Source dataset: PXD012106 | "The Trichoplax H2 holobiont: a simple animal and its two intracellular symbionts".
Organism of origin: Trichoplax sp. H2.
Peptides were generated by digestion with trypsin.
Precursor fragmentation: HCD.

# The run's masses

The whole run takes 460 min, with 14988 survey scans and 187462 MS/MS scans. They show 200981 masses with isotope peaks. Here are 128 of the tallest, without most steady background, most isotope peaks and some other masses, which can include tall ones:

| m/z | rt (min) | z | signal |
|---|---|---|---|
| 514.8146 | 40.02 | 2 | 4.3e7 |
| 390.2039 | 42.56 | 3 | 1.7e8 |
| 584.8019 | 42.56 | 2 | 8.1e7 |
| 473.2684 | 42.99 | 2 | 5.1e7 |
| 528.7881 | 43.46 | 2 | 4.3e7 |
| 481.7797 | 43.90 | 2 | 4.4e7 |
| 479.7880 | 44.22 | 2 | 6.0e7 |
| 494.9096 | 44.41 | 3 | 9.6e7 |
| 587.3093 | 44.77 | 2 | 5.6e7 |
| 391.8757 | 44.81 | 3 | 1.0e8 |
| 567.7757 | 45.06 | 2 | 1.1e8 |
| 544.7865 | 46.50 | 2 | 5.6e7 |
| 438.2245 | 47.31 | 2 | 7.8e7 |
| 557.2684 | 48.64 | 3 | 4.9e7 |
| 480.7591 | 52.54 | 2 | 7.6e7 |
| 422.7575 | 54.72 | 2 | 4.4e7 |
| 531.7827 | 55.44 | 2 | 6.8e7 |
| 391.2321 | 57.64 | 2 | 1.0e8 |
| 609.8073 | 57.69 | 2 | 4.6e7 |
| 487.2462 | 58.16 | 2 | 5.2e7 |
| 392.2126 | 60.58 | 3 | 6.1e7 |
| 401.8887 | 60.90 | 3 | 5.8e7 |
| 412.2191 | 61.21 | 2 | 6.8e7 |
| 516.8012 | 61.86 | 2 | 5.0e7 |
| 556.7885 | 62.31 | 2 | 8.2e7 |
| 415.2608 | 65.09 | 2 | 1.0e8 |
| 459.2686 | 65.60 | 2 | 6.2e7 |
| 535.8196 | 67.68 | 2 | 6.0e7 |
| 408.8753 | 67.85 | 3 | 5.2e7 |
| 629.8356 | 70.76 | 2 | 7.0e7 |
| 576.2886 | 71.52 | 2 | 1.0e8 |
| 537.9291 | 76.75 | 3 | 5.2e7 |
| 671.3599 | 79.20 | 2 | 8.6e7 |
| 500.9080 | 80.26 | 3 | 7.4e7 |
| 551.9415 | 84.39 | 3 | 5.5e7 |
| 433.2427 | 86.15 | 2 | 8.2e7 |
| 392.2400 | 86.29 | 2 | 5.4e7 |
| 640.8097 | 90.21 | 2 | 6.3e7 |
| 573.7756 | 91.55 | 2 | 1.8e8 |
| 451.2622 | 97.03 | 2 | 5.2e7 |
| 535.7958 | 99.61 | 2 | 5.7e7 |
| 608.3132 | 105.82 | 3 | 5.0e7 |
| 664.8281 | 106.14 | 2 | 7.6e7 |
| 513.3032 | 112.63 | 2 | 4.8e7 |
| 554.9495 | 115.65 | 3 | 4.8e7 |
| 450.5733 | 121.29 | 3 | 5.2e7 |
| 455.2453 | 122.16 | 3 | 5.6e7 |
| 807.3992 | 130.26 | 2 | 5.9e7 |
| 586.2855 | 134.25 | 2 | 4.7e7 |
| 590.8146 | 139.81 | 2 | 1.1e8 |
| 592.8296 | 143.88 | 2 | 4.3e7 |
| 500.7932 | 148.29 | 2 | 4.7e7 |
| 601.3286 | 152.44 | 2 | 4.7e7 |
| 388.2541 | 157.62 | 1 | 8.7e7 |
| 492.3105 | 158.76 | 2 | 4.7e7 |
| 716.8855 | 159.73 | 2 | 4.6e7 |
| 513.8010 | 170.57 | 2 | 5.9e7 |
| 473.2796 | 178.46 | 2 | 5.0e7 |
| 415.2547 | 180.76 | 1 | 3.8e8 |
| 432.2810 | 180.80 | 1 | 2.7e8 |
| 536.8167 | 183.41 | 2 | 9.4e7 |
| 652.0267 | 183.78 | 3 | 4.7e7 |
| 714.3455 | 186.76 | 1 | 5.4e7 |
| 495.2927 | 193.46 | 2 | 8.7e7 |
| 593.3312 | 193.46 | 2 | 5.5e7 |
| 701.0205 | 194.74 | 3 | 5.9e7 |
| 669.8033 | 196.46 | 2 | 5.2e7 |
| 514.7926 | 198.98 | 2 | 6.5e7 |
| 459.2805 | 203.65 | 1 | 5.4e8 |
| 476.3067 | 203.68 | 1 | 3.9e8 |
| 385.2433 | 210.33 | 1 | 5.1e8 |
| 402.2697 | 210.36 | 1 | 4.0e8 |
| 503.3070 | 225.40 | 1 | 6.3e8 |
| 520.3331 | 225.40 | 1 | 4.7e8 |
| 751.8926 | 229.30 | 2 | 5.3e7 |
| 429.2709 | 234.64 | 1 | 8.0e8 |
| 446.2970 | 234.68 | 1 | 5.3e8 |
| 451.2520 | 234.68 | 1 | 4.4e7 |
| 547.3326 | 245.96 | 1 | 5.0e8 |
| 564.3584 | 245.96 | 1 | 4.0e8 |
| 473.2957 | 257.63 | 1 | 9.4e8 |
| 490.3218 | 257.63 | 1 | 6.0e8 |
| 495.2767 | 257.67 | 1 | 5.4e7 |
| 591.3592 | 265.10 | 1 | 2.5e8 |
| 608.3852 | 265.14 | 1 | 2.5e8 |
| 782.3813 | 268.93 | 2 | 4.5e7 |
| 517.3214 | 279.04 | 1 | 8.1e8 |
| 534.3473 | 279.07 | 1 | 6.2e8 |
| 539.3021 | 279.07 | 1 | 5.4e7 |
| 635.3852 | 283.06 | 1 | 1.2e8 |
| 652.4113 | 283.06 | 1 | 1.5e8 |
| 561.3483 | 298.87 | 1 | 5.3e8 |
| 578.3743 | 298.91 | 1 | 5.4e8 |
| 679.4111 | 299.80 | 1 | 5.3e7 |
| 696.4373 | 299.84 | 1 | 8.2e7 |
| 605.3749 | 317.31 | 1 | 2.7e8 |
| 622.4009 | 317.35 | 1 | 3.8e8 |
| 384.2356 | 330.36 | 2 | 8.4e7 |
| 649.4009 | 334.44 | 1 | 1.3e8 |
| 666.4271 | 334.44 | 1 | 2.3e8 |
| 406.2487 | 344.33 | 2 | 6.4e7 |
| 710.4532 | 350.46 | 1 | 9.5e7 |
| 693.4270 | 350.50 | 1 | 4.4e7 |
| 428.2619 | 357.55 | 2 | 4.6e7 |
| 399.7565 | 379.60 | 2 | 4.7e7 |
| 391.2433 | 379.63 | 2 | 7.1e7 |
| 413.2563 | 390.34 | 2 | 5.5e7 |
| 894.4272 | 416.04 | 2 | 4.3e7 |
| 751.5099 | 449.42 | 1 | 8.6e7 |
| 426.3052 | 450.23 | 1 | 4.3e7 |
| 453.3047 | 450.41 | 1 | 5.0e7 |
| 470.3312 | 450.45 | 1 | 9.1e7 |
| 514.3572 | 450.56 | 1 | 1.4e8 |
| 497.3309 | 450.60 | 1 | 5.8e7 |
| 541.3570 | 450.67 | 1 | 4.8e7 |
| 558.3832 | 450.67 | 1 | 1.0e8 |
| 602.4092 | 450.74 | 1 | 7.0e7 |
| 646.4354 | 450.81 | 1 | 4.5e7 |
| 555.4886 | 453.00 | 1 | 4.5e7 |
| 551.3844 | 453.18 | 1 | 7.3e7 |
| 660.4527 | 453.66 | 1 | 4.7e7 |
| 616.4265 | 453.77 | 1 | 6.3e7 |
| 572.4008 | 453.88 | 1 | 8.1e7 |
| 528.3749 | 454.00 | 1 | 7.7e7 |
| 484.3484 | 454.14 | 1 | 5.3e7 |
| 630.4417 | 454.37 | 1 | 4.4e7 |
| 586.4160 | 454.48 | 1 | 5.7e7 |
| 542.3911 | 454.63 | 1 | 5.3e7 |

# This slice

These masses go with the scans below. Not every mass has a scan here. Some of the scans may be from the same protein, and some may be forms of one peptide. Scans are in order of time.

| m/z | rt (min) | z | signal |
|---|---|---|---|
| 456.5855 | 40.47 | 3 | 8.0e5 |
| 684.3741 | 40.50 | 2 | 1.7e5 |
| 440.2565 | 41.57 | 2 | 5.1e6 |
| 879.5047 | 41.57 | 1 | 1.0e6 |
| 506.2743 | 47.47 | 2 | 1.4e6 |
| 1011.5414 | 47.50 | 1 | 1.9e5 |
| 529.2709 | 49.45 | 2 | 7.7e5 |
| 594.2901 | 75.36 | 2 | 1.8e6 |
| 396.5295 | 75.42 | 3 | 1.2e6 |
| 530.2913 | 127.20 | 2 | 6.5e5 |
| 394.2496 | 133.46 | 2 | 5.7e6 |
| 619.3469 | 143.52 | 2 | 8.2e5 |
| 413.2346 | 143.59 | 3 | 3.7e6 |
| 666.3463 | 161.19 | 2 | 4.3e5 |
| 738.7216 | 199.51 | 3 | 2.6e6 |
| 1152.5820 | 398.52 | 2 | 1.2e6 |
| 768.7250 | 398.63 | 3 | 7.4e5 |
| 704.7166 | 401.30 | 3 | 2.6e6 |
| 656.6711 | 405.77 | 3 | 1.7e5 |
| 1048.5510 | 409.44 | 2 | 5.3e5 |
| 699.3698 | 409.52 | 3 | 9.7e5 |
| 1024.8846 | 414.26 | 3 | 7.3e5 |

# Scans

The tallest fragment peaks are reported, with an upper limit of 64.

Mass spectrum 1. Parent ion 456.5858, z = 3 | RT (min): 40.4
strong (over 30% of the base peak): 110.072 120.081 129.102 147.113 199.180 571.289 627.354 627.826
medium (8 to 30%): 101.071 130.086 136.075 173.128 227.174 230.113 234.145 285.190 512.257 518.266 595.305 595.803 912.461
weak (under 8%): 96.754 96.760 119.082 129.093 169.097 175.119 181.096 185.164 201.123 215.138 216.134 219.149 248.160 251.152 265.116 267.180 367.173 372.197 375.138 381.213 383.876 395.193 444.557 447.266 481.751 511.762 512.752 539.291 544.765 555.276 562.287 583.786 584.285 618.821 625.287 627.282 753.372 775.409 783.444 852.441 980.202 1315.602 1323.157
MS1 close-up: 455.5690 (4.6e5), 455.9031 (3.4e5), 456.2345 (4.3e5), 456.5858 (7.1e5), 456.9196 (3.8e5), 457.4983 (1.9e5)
Rank 1: ILTQHKEHFSK (99%)
Source protein: T-complex protein 1 subunit beta (TRIADDRAFT_61824, B3SC24, Trichoplax adhaerens)
Labelled peaks:
ion	m/z
immonium Q	101.071
immonium H	110.072
immonium F	120.081
y1-H2O	129.102
y1-NH3	130.086
y1	147.113
a2	199.180
int. LT	215.138
y2-H2O	216.134
b2	227.174
int. TQ	230.113
y2	234.145
int. TQH	367.173
y3	381.213
y8-H2O(2+)	511.762
y8-NH3(2+)	512.257
y4	518.266
y9-H2O(2+)	562.287
y9(2+)	571.289
y10-H2O(2+)	618.821
y10(2+)	627.826
y6	775.409
y7	912.461

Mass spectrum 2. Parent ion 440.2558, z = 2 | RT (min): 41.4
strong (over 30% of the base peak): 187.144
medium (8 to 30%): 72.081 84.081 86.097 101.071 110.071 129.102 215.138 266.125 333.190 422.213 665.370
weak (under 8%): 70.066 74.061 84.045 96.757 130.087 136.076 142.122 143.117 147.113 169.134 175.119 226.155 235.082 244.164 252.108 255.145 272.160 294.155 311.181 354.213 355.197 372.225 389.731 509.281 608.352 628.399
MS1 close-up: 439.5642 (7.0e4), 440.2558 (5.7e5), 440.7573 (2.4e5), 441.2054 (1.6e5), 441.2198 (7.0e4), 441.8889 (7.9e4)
Rank 1: TIGVHQPK (99%)
Source protein: T-complex protein 1 subunit beta (TRIADDRAFT_61824, B3SC24, Trichoplax adhaerens)
Labelled peaks:
ion	m/z
immonium P	70.066
immonium V	72.081
a1	74.061
immonium Q-NH3	84.045
immonium K-NH3	84.081
immonium L/I	86.097
immonium Q	101.071
immonium H	110.071
y1-H2O	129.102
y1-NH3	130.087
y1	147.113
a2	187.144
b2	215.138
y2-H2O	226.155
y2	244.164
y4(2+)	255.145
int. HQ	266.125
b3	272.160
int. GVH	294.155
y6(2+)	333.190
y3-H2O	354.213
y3-NH3	355.197
y3	372.225
y7(2+)	389.731
int. GVHQ	422.213
y4	509.281
y5	608.352
y6	665.370

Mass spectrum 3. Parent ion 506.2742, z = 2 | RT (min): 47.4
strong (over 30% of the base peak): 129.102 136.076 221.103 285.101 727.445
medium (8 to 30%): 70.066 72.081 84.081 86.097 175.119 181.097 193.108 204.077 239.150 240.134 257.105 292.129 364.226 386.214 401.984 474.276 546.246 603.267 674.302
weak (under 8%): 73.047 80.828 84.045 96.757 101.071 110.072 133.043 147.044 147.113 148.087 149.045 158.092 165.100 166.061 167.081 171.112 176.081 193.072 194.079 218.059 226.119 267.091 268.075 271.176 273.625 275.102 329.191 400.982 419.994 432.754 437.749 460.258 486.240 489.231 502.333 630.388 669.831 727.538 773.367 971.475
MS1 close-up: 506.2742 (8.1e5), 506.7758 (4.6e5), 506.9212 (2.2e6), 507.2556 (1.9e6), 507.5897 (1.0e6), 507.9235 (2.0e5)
Rank 1: M(ox)HPQTIIR (99%)
Source protein: T-complex protein 1 subunit beta (TRIADDRAFT_61824, B3SC24, Trichoplax adhaerens)
Labelled peaks:
ion	m/z
immonium P	70.066
immonium Q-NH3	84.045
immonium L/I	86.097
immonium Q	101.071
immonium H	110.072
y1-NH3	158.092
y1	175.119
b2-CH4SO	221.103
a2	257.105
b2-H2O	267.091
y2-NH3	271.176
b2	285.101
y6(2+)	364.226
y7(2+)	432.754
p-CH4SO(2+)	474.276
y4	502.333
y5	630.388
y6	727.445
Probable second peptide in the scan: YQQKPTVAGC(cam)GPGR (3+), giving b2 292.129, y3 329.191, y4 386.214, y5 546.246, y6 603.267, y7 674.302, y8 773.367, y10 971.475

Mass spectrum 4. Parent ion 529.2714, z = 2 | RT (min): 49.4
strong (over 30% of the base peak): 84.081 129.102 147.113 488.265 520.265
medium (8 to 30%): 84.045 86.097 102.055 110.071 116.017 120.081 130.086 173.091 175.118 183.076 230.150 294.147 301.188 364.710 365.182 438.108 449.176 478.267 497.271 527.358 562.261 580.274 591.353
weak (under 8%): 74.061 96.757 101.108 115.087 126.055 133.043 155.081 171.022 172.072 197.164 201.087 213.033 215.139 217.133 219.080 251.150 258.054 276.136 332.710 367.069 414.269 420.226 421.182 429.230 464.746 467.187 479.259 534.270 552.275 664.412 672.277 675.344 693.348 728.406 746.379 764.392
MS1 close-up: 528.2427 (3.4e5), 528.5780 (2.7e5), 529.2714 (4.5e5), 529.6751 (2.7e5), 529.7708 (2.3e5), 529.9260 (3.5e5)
Rank 1: EAEHLIAM(ox)K (99%)
Source protein: T-complex protein 1 subunit beta (TRIADDRAFT_61824, B3SC24, Trichoplax adhaerens)
Labelled peaks:
ion	m/z
immonium E-H2O	84.045
immonium K-NH3	84.081
immonium L/I	86.097
immonium K	101.108
a1	102.055
immonium H	110.071
y1-H2O	129.102
y1-NH3	130.086
y1	147.113
a2	173.091
b2-H2O	183.076
b2	201.087
int. AM(ox)	219.080
y2-CH4SO	230.150
int. HL	251.150
y2-H2O	276.136
y2	294.147
y3-CH4SO	301.188
y6-CH4SO(2+)	332.710
y6(2+)	364.710
y3	365.182
y4-CH4SO	414.269
y7-H2O(2+)	420.226
y7(2+)	429.230
b4-H2O	449.176
y8(2+)	464.746
b4	467.187
y4	478.267
p-CH4SO(2+)	497.271
p-H2O(2+)	520.265
a5	552.275
b5-H2O	562.261
b5	580.274
y5	591.353
y6-CH4SO	664.412
b6-H2O	675.344
b6	693.348
y6	728.406
b7-H2O	746.379
b7	764.392

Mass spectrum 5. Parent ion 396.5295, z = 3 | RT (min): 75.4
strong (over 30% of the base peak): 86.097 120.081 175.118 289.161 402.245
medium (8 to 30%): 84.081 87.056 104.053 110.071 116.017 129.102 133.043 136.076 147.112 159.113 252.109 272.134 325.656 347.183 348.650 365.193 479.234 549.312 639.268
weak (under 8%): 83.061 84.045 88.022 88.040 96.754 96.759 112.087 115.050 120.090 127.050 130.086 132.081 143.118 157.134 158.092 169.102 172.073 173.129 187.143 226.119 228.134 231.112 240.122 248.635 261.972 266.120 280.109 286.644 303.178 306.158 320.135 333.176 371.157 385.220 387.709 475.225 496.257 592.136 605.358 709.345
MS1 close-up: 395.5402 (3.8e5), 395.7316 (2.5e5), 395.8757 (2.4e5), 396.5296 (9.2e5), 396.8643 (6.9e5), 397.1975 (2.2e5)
Rank 1: HNINC(cam)FINR (99%)
Source protein: T-complex protein 1 subunit beta (TRIADDRAFT_61824, B3SC24, Trichoplax adhaerens)
Labelled peaks:
ion	m/z
immonium L/I	86.097
immonium N	87.056
immonium H	110.071
immonium R-NH3	112.087
immonium F	120.081
immonium C(cam)	133.043
y1-NH3	158.092
y1	175.118
int. NI	228.134
b4-H2O(2+)	231.112
b4(2+)	240.122
b2	252.109
y2-NH3	272.134
y2	289.161
b5(2+)	320.135
b3-H2O	347.183
b3	365.193
y3-NH3	385.220
y3	402.245
b4	479.234
y4	549.312
b5	639.268
y5	709.345

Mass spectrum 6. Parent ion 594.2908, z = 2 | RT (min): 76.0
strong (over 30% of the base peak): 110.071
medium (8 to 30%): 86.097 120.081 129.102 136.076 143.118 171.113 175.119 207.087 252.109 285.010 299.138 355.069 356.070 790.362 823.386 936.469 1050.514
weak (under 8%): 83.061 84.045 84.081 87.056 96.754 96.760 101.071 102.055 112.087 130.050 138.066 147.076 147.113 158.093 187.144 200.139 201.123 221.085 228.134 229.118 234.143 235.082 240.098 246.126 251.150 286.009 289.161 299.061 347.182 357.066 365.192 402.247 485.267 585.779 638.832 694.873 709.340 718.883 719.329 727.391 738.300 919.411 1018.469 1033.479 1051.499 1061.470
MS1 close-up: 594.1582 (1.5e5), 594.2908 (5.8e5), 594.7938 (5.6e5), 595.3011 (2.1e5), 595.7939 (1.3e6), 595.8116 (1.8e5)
Same neutral mass as scan 5, at another charge. Shared peaks include scan 5's b2, b3, y1, y2, y3 and y5.
Rank 1: HNINC(cam)FINR (99%)
Source protein: T-complex protein 1 subunit beta (TRIADDRAFT_61824, B3SC24, Trichoplax adhaerens)
Labelled peaks:
ion	m/z
immonium L/I	86.097
immonium N	87.056
immonium H	110.071
immonium R-NH3	112.087
immonium F	120.081
y1-NH3	158.093
y1	175.119
int. NI-CO	200.139
int. NI	228.134
b2-NH3	235.082
b2	252.109
y2	289.161
b3-H2O	347.182
b3	365.192
y3	402.247
p-NH3(2+)	585.779
y5	709.340
y6	823.386
y7	936.469
y8-NH3	1033.479
y8	1050.514

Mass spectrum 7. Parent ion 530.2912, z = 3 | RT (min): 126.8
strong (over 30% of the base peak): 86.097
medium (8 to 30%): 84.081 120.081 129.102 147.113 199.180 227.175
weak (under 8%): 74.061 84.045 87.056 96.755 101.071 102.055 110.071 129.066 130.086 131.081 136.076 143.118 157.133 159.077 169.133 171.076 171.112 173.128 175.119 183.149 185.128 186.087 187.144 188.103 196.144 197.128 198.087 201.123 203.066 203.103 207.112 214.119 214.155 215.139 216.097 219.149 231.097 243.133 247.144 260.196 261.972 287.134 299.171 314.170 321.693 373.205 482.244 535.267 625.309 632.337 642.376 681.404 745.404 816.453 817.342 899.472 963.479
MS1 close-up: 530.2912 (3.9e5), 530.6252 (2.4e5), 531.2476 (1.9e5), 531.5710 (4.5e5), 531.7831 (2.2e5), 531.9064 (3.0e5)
Rank 1: ILIANTPM(ox)DTDKIK (90%)
Source protein: T-complex protein 1 subunit beta (TRIADDRAFT_61824, B3SC24, Trichoplax adhaerens)
Labelled peaks:
ion	m/z
y1(2+)	74.061
immonium K-NH3	84.081
immonium L/I	86.097
immonium N	87.056
y1-H2O	129.102
y1-NH3	130.086
y1	147.113
int. IA-CO	157.133
int. IA	185.128
int. AN	186.087
int. NT-CO	188.103
int. NT-H2O	198.087
a2	199.180
int. NT	216.097
b2	227.175
y2	260.196
int. ANT	287.134
int. IAN	299.171
y8(2+)	482.244
y11(2+)	625.309
y8	963.479

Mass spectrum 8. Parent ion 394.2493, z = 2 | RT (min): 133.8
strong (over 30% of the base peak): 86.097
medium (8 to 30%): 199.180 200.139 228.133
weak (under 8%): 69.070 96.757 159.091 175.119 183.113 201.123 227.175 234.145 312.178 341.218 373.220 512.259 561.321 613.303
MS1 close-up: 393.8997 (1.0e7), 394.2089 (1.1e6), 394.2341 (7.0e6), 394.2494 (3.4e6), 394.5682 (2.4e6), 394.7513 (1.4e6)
Rank 1: not identified

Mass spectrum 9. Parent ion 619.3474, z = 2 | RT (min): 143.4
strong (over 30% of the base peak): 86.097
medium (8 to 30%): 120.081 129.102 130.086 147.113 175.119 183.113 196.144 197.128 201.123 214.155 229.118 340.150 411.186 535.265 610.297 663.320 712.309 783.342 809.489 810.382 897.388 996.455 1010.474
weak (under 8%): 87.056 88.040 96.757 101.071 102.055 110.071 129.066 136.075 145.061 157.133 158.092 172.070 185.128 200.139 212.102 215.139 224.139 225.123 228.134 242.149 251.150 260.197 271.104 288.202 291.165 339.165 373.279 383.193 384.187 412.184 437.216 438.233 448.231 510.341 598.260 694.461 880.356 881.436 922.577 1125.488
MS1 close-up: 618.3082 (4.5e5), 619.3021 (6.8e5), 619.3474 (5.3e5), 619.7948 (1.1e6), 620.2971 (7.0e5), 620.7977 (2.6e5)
Rank 1: GSGNLDAIHLIK (99%)
Source protein: T-complex protein 1 subunit beta (TRIADDRAFT_61824, B3SC24, Trichoplax adhaerens)
Labelled peaks:
ion	m/z
immonium L/I	86.097
immonium N	87.056
immonium D	88.040
immonium H	110.071
y1-H2O	129.102
y1-NH3	130.086
b2	145.061
y1	147.113
y2	260.197
y3	373.279
b5-NH3	412.184
int. DAIH	437.216
y4	510.341
y6	694.461
y7	809.489
y8	922.577

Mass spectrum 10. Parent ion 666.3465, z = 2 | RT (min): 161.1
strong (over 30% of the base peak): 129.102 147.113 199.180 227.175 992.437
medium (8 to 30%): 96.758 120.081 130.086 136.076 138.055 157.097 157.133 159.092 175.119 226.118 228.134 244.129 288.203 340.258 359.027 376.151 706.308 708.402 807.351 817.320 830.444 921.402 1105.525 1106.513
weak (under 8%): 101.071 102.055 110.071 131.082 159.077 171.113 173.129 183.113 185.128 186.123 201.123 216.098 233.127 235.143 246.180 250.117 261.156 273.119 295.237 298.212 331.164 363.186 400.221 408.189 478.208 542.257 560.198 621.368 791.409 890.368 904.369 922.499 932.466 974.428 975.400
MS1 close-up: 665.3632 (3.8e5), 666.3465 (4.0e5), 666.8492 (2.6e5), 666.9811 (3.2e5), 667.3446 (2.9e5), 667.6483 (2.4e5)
Against scan 7, this peptide measures about 257.17 Da lighter. Shared peaks include that scan's b2 and y1. Moved by the same mass: that scan's y8 to 706.308 (y6 here).
Rank 1: ILIANTPMDTDK (99%)
Source protein: T-complex protein 1 subunit beta (TRIADDRAFT_61824, B3SC24, Trichoplax adhaerens)
Labelled peaks:
ion	m/z
y1-H2O	129.102
y1-NH3	130.086
y1	147.113
int. IA-CO	157.133
int. IA	185.128
a2	199.180
int. NT	216.098
b2	227.175
y2-H2O	244.129
int. LIA	298.212
b3	340.258
y3	363.186
int. IANT	400.221
y4	478.208
int. PMDTD	560.198
y6	706.308
y7	807.351
y8-NH3	904.369
y8	921.402
y9-H2O	974.428
y9-NH3	975.400
y9	992.437
y10	1105.525

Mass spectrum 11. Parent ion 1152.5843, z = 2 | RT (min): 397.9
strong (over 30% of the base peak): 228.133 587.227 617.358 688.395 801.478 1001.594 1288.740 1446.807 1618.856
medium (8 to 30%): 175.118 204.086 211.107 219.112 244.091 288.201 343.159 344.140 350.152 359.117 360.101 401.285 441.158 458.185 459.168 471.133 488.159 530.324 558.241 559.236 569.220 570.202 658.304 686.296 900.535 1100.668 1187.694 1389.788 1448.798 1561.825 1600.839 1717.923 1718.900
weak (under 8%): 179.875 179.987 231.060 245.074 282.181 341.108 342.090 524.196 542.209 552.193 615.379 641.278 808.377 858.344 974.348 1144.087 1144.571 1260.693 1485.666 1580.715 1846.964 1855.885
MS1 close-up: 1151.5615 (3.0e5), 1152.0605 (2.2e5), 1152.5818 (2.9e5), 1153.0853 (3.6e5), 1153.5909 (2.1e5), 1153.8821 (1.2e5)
Rank 1: VQDDEVGDGTTSVTVLASELLR (99%)
Source protein: T-complex protein 1 subunit beta (TRIADDRAFT_61824, B3SC24, Trichoplax adhaerens)
Labelled peaks:
ion	m/z
y1	175.118
b2-NH3	211.107
b2	228.133
int. DD	231.060
int. QD	244.091
int. DE	245.074
y2	288.201
int. DDE-H2O	342.090
b3	343.159
int. DEV	344.140
int. QDD	359.117
int. DDE	360.101
y3	401.285
b4-NH3	441.158
b4	458.185
int. DDEV	459.168
int. QDDE	488.159
y4	530.324
a5	559.236
b5-H2O	569.220
b5-NH3	570.202
b5	587.227
y5	617.358
a6	658.304
b6	686.296
y6	688.395
y7	801.478
b8	858.344
y9	1001.594
y10	1100.668
y11	1187.694
y12	1288.740
y13	1389.788
y14	1446.807
b15-H2O	1485.666
y15	1561.825
y16-H2O	1600.839
y16	1618.856
y17	1717.923
y18	1846.964

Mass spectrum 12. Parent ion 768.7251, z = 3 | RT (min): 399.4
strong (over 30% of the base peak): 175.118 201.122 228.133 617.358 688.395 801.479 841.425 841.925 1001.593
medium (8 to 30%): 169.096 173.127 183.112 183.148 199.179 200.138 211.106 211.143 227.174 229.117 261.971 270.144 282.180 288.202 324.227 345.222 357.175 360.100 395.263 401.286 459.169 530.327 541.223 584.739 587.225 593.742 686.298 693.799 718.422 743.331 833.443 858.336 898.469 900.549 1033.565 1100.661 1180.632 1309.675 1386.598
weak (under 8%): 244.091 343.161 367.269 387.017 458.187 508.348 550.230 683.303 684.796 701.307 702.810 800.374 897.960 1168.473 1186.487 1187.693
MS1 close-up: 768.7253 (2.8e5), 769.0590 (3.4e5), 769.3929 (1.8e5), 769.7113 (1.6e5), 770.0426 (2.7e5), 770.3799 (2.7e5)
Same neutral mass as scan 11, at another charge, but 2 min later. Recurring here: scan 11's y3, y4, y5, y6, y7, y9, y10 and y11.
Rank 1: VQDDEVGDGTTSVTVLASELLR (99%)
Source protein: T-complex protein 1 subunit beta (TRIADDRAFT_61824, B3SC24, Trichoplax adhaerens)
Labelled peaks:
ion	m/z
int. VT-CO	173.127
y1	175.118
int. VT-H2O	183.112
int. LL-CO	199.179
a2	200.138
int. VT	201.122
b2-NH3	211.106
int. LL	227.174
b2	228.133
int. EV	229.117
int. QD	244.091
y2	288.202
b3	343.161
int. DDE	360.100
y3	401.286
b4	458.187
int. DDEV	459.169
y4	530.327
b5	587.225
y5	617.358
b6	686.298
y6	688.395
y7	801.479
b8	858.336
y8	900.549
y9	1001.593
y10	1100.661
b12-H2O	1186.487
y11	1187.693
b14-H2O	1386.598

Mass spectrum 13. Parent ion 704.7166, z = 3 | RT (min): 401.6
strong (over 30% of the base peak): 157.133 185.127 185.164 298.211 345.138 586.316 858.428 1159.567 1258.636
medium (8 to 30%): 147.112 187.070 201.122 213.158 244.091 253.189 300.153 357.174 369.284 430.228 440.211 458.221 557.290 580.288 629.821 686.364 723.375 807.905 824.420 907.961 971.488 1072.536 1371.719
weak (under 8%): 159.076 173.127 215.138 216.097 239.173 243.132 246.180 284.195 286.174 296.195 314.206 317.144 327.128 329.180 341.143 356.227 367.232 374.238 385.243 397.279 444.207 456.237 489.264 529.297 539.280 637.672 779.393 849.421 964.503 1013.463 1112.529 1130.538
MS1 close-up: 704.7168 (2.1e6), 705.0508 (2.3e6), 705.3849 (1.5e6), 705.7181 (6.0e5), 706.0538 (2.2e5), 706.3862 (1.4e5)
Rank 1: LALVTGGEIVSTFTHPDQVK (99%)
Source protein: T-complex protein 1 subunit beta (TRIADDRAFT_61824, B3SC24, Trichoplax adhaerens)
Labelled peaks:
ion	m/z
y1	147.112
a2	157.133
int. TG	159.076
int. VT-CO	173.127
b2	185.127
int. LV-CO	185.164
int. GE	187.070
int. VT	201.122
int. LV	213.158
int. EI-CO	215.138
int. TGG	216.097
int. EI	243.132
int. DQ	244.091
y2	246.180
int. ALV	284.195
int. LVT-H2O	296.195
b3	298.211
int. GEI	300.153
int. LVT	314.206
int. PDQ	341.143
int. TGGE	345.138
y3-H2O	356.227
int. GGEI	357.174
a4	369.284
y3	374.238
int. ALVT	385.243
b4	397.279
int. PDQV	440.211
y4	489.264
y10(2+)	580.288
y5	586.316
y11(2+)	629.821
y12(2+)	686.364
y6	723.375
y14(2+)	779.393
y15(2+)	807.905
y7	824.420
y16-H2O(2+)	849.421
y16(2+)	858.428
y17(2+)	907.961
y18(2+)	964.503
y8	971.488
y9	1072.536
y10	1159.567
y11	1258.636
y12	1371.719

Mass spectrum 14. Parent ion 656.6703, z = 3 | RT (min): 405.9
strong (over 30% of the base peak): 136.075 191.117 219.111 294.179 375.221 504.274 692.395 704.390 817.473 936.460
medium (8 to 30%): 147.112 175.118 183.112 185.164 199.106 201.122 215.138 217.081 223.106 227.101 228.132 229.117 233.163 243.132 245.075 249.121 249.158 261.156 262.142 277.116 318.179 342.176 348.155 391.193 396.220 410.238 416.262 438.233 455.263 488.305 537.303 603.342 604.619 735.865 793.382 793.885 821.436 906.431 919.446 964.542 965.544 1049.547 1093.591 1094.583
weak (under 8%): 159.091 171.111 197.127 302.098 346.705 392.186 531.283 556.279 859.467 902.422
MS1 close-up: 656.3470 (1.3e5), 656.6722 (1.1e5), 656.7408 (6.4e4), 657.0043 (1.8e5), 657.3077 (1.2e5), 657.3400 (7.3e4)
Rank 1: LGGNLVDSYLDEGFLLDK (99%)
Source protein: T-complex protein 1 subunit beta (TRIADDRAFT_61824, B3SC24, Trichoplax adhaerens)
Labelled peaks:
ion	m/z
immonium Y	136.075
y1	147.112
b2	171.111
b3	228.132
int. DEG	302.098
int. GFL	318.179
b4	342.176
y3	375.221
b5-NH3	438.233
b5	455.263
y4	488.305
b6-NH3	537.303
y6	692.395
y7	821.436
b9-NH3	902.422
b9	919.446
y8	936.460
y9	1049.547

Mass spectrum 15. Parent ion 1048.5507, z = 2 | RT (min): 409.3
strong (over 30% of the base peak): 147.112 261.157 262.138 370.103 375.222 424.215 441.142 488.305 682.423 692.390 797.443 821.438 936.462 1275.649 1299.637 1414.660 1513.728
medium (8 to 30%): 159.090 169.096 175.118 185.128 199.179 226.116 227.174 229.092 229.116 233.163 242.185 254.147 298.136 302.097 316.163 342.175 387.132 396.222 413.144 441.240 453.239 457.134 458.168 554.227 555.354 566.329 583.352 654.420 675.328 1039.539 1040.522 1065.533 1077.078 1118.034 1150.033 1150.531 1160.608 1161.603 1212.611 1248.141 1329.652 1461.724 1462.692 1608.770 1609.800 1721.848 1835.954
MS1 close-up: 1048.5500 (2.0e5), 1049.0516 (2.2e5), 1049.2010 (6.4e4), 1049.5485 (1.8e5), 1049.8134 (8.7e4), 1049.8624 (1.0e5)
Compared with scan 14, this peptide measures about 128.10 Da heavier. Recurring here: scan 14's y1, y3, y4, y6, y7 and y8. Shifted by that mass: that scan's b5 to 583.352 (b6 here).
Rank 1: KLGGNLVDSYLDEGFLLDK (99%)
Source protein: T-complex protein 1 subunit beta (TRIADDRAFT_61824, B3SC24, Trichoplax adhaerens)
Labelled peaks:
ion	m/z
y1	147.112
int. LL-CO	199.179
int. LL	227.174
int. GGN	229.092
int. LD	229.116
int. FL-CO	233.163
b2	242.185
int. FL	261.157
y2	262.138
int. DEG	302.097
int. LGGN	342.175
y3	375.222
b5-NH3	453.239
y4	488.305
a6	555.354
b6-NH3	566.329
b6	583.352
b7	682.423
y6	692.390
b8	797.443
y7	821.438
y8	936.462
p-H2O(2+)	1039.539
b11	1160.608
b11 13C	1161.603
y10	1212.611
b12	1275.649
y11	1299.637
y12	1414.660
b14	1461.724
y13	1513.728
b15	1608.770
y14-NH3	1609.800
b16	1721.848

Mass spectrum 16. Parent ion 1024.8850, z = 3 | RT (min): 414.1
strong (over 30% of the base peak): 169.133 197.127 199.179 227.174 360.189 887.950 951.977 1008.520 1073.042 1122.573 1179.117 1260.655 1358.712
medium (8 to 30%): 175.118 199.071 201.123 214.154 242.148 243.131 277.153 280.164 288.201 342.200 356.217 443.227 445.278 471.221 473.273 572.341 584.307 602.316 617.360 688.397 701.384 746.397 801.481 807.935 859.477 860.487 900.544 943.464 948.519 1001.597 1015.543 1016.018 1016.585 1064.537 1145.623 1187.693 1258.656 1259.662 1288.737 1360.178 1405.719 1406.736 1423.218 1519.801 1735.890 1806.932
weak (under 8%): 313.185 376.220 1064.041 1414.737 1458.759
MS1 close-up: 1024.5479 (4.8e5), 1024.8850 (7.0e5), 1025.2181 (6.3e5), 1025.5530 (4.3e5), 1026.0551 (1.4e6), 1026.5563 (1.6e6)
Relative to scan 11, the neutral mass is about 768.48 Da heavier. Shared peaks include scan 11's y1, y2, y5, y6, y7, y9, y11 and y12.
Rank 1: ILVDLSKVQDDEVGDGTTSVTVLASELLR (90%); or ILEPVYLVEIQC(cam)PENAVGGIYGVLNRR via the M+1 peak (5%)
Source protein: T-complex protein 1 subunit beta (TRIADDRAFT_61824, B3SC24, Trichoplax adhaerens)
Labelled peaks under the best match:
ion	m/z
y1	175.118
a2	199.179
b2	227.174
y2	288.201
int. ELL	356.217
y5	617.360
y6	688.397
y7	801.481
y17(2+)	859.477
y8	900.544
b18(2+)	943.464
y9	1001.597
y11	1187.693
y12	1288.737
y27-H2O(2+)	1414.737

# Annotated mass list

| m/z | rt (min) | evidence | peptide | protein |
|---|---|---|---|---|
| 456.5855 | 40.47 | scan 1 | ILTQHKEHFSK | T-complex protein 1 subunit beta (B3SC24) |
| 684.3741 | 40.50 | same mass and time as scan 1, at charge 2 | ILTQHKEHFSK | T-complex protein 1 subunit beta (B3SC24) |
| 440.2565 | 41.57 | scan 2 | TIGVHQPK | T-complex protein 1 subunit beta (B3SC24) |
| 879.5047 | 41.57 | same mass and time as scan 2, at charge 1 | TIGVHQPK | T-complex protein 1 subunit beta (B3SC24) |
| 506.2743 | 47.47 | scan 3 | M(ox)HPQTIIR | T-complex protein 1 subunit beta (B3SC24) |
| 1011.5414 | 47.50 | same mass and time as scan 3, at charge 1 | M(ox)HPQTIIR | T-complex protein 1 subunit beta (B3SC24) |
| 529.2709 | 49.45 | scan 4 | EAEHLIAM(ox)K | T-complex protein 1 subunit beta (B3SC24) |
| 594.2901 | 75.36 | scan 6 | HNINC(cam)FINR | T-complex protein 1 subunit beta (B3SC24) |
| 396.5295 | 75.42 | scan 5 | HNINC(cam)FINR | T-complex protein 1 subunit beta (B3SC24) |
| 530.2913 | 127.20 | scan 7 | ILIANTPM(ox)DTDKIK | T-complex protein 1 subunit beta (B3SC24) |
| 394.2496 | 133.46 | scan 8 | unknown | - |
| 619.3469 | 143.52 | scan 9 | GSGNLDAIHLIK | T-complex protein 1 subunit beta (B3SC24) |
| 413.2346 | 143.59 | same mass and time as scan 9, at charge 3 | GSGNLDAIHLIK | T-complex protein 1 subunit beta (B3SC24) |
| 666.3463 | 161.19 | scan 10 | ILIANTPMDTDK | T-complex protein 1 subunit beta (B3SC24) |
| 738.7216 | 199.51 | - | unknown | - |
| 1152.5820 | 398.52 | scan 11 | VQDDEVGDGTTSVTVLASELLR | T-complex protein 1 subunit beta (B3SC24) |
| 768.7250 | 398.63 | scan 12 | VQDDEVGDGTTSVTVLASELLR | T-complex protein 1 subunit beta (B3SC24) |
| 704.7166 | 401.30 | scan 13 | LALVTGGEIVSTFTHPDQVK | T-complex protein 1 subunit beta (B3SC24) |
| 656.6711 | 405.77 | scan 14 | LGGNLVDSYLDEGFLLDK | T-complex protein 1 subunit beta (B3SC24) |
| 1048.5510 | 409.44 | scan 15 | KLGGNLVDSYLDEGFLLDK | T-complex protein 1 subunit beta (B3SC24) |
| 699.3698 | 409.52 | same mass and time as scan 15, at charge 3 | KLGGNLVDSYLDEGFLLDK | T-complex protein 1 subunit beta (B3SC24) |
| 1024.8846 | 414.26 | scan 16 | ILVDLSKVQDDEVGDGTTSVTVLASELLR | T-complex protein 1 subunit beta (B3SC24) |

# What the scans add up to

- Scans 1, 2, 3, 4, 5, 6, 7, 9, 10, 11, 12, 13, 14, 15 and 16: 13 peptides of T-complex protein 1 subunit beta (TRIADDRAFT_61824, B3SC24, Trichoplax adhaerens). These scans cover residues 98-143, 202-212, 223-261, 268-281, 316-324 and 354-373 of its 593 residues.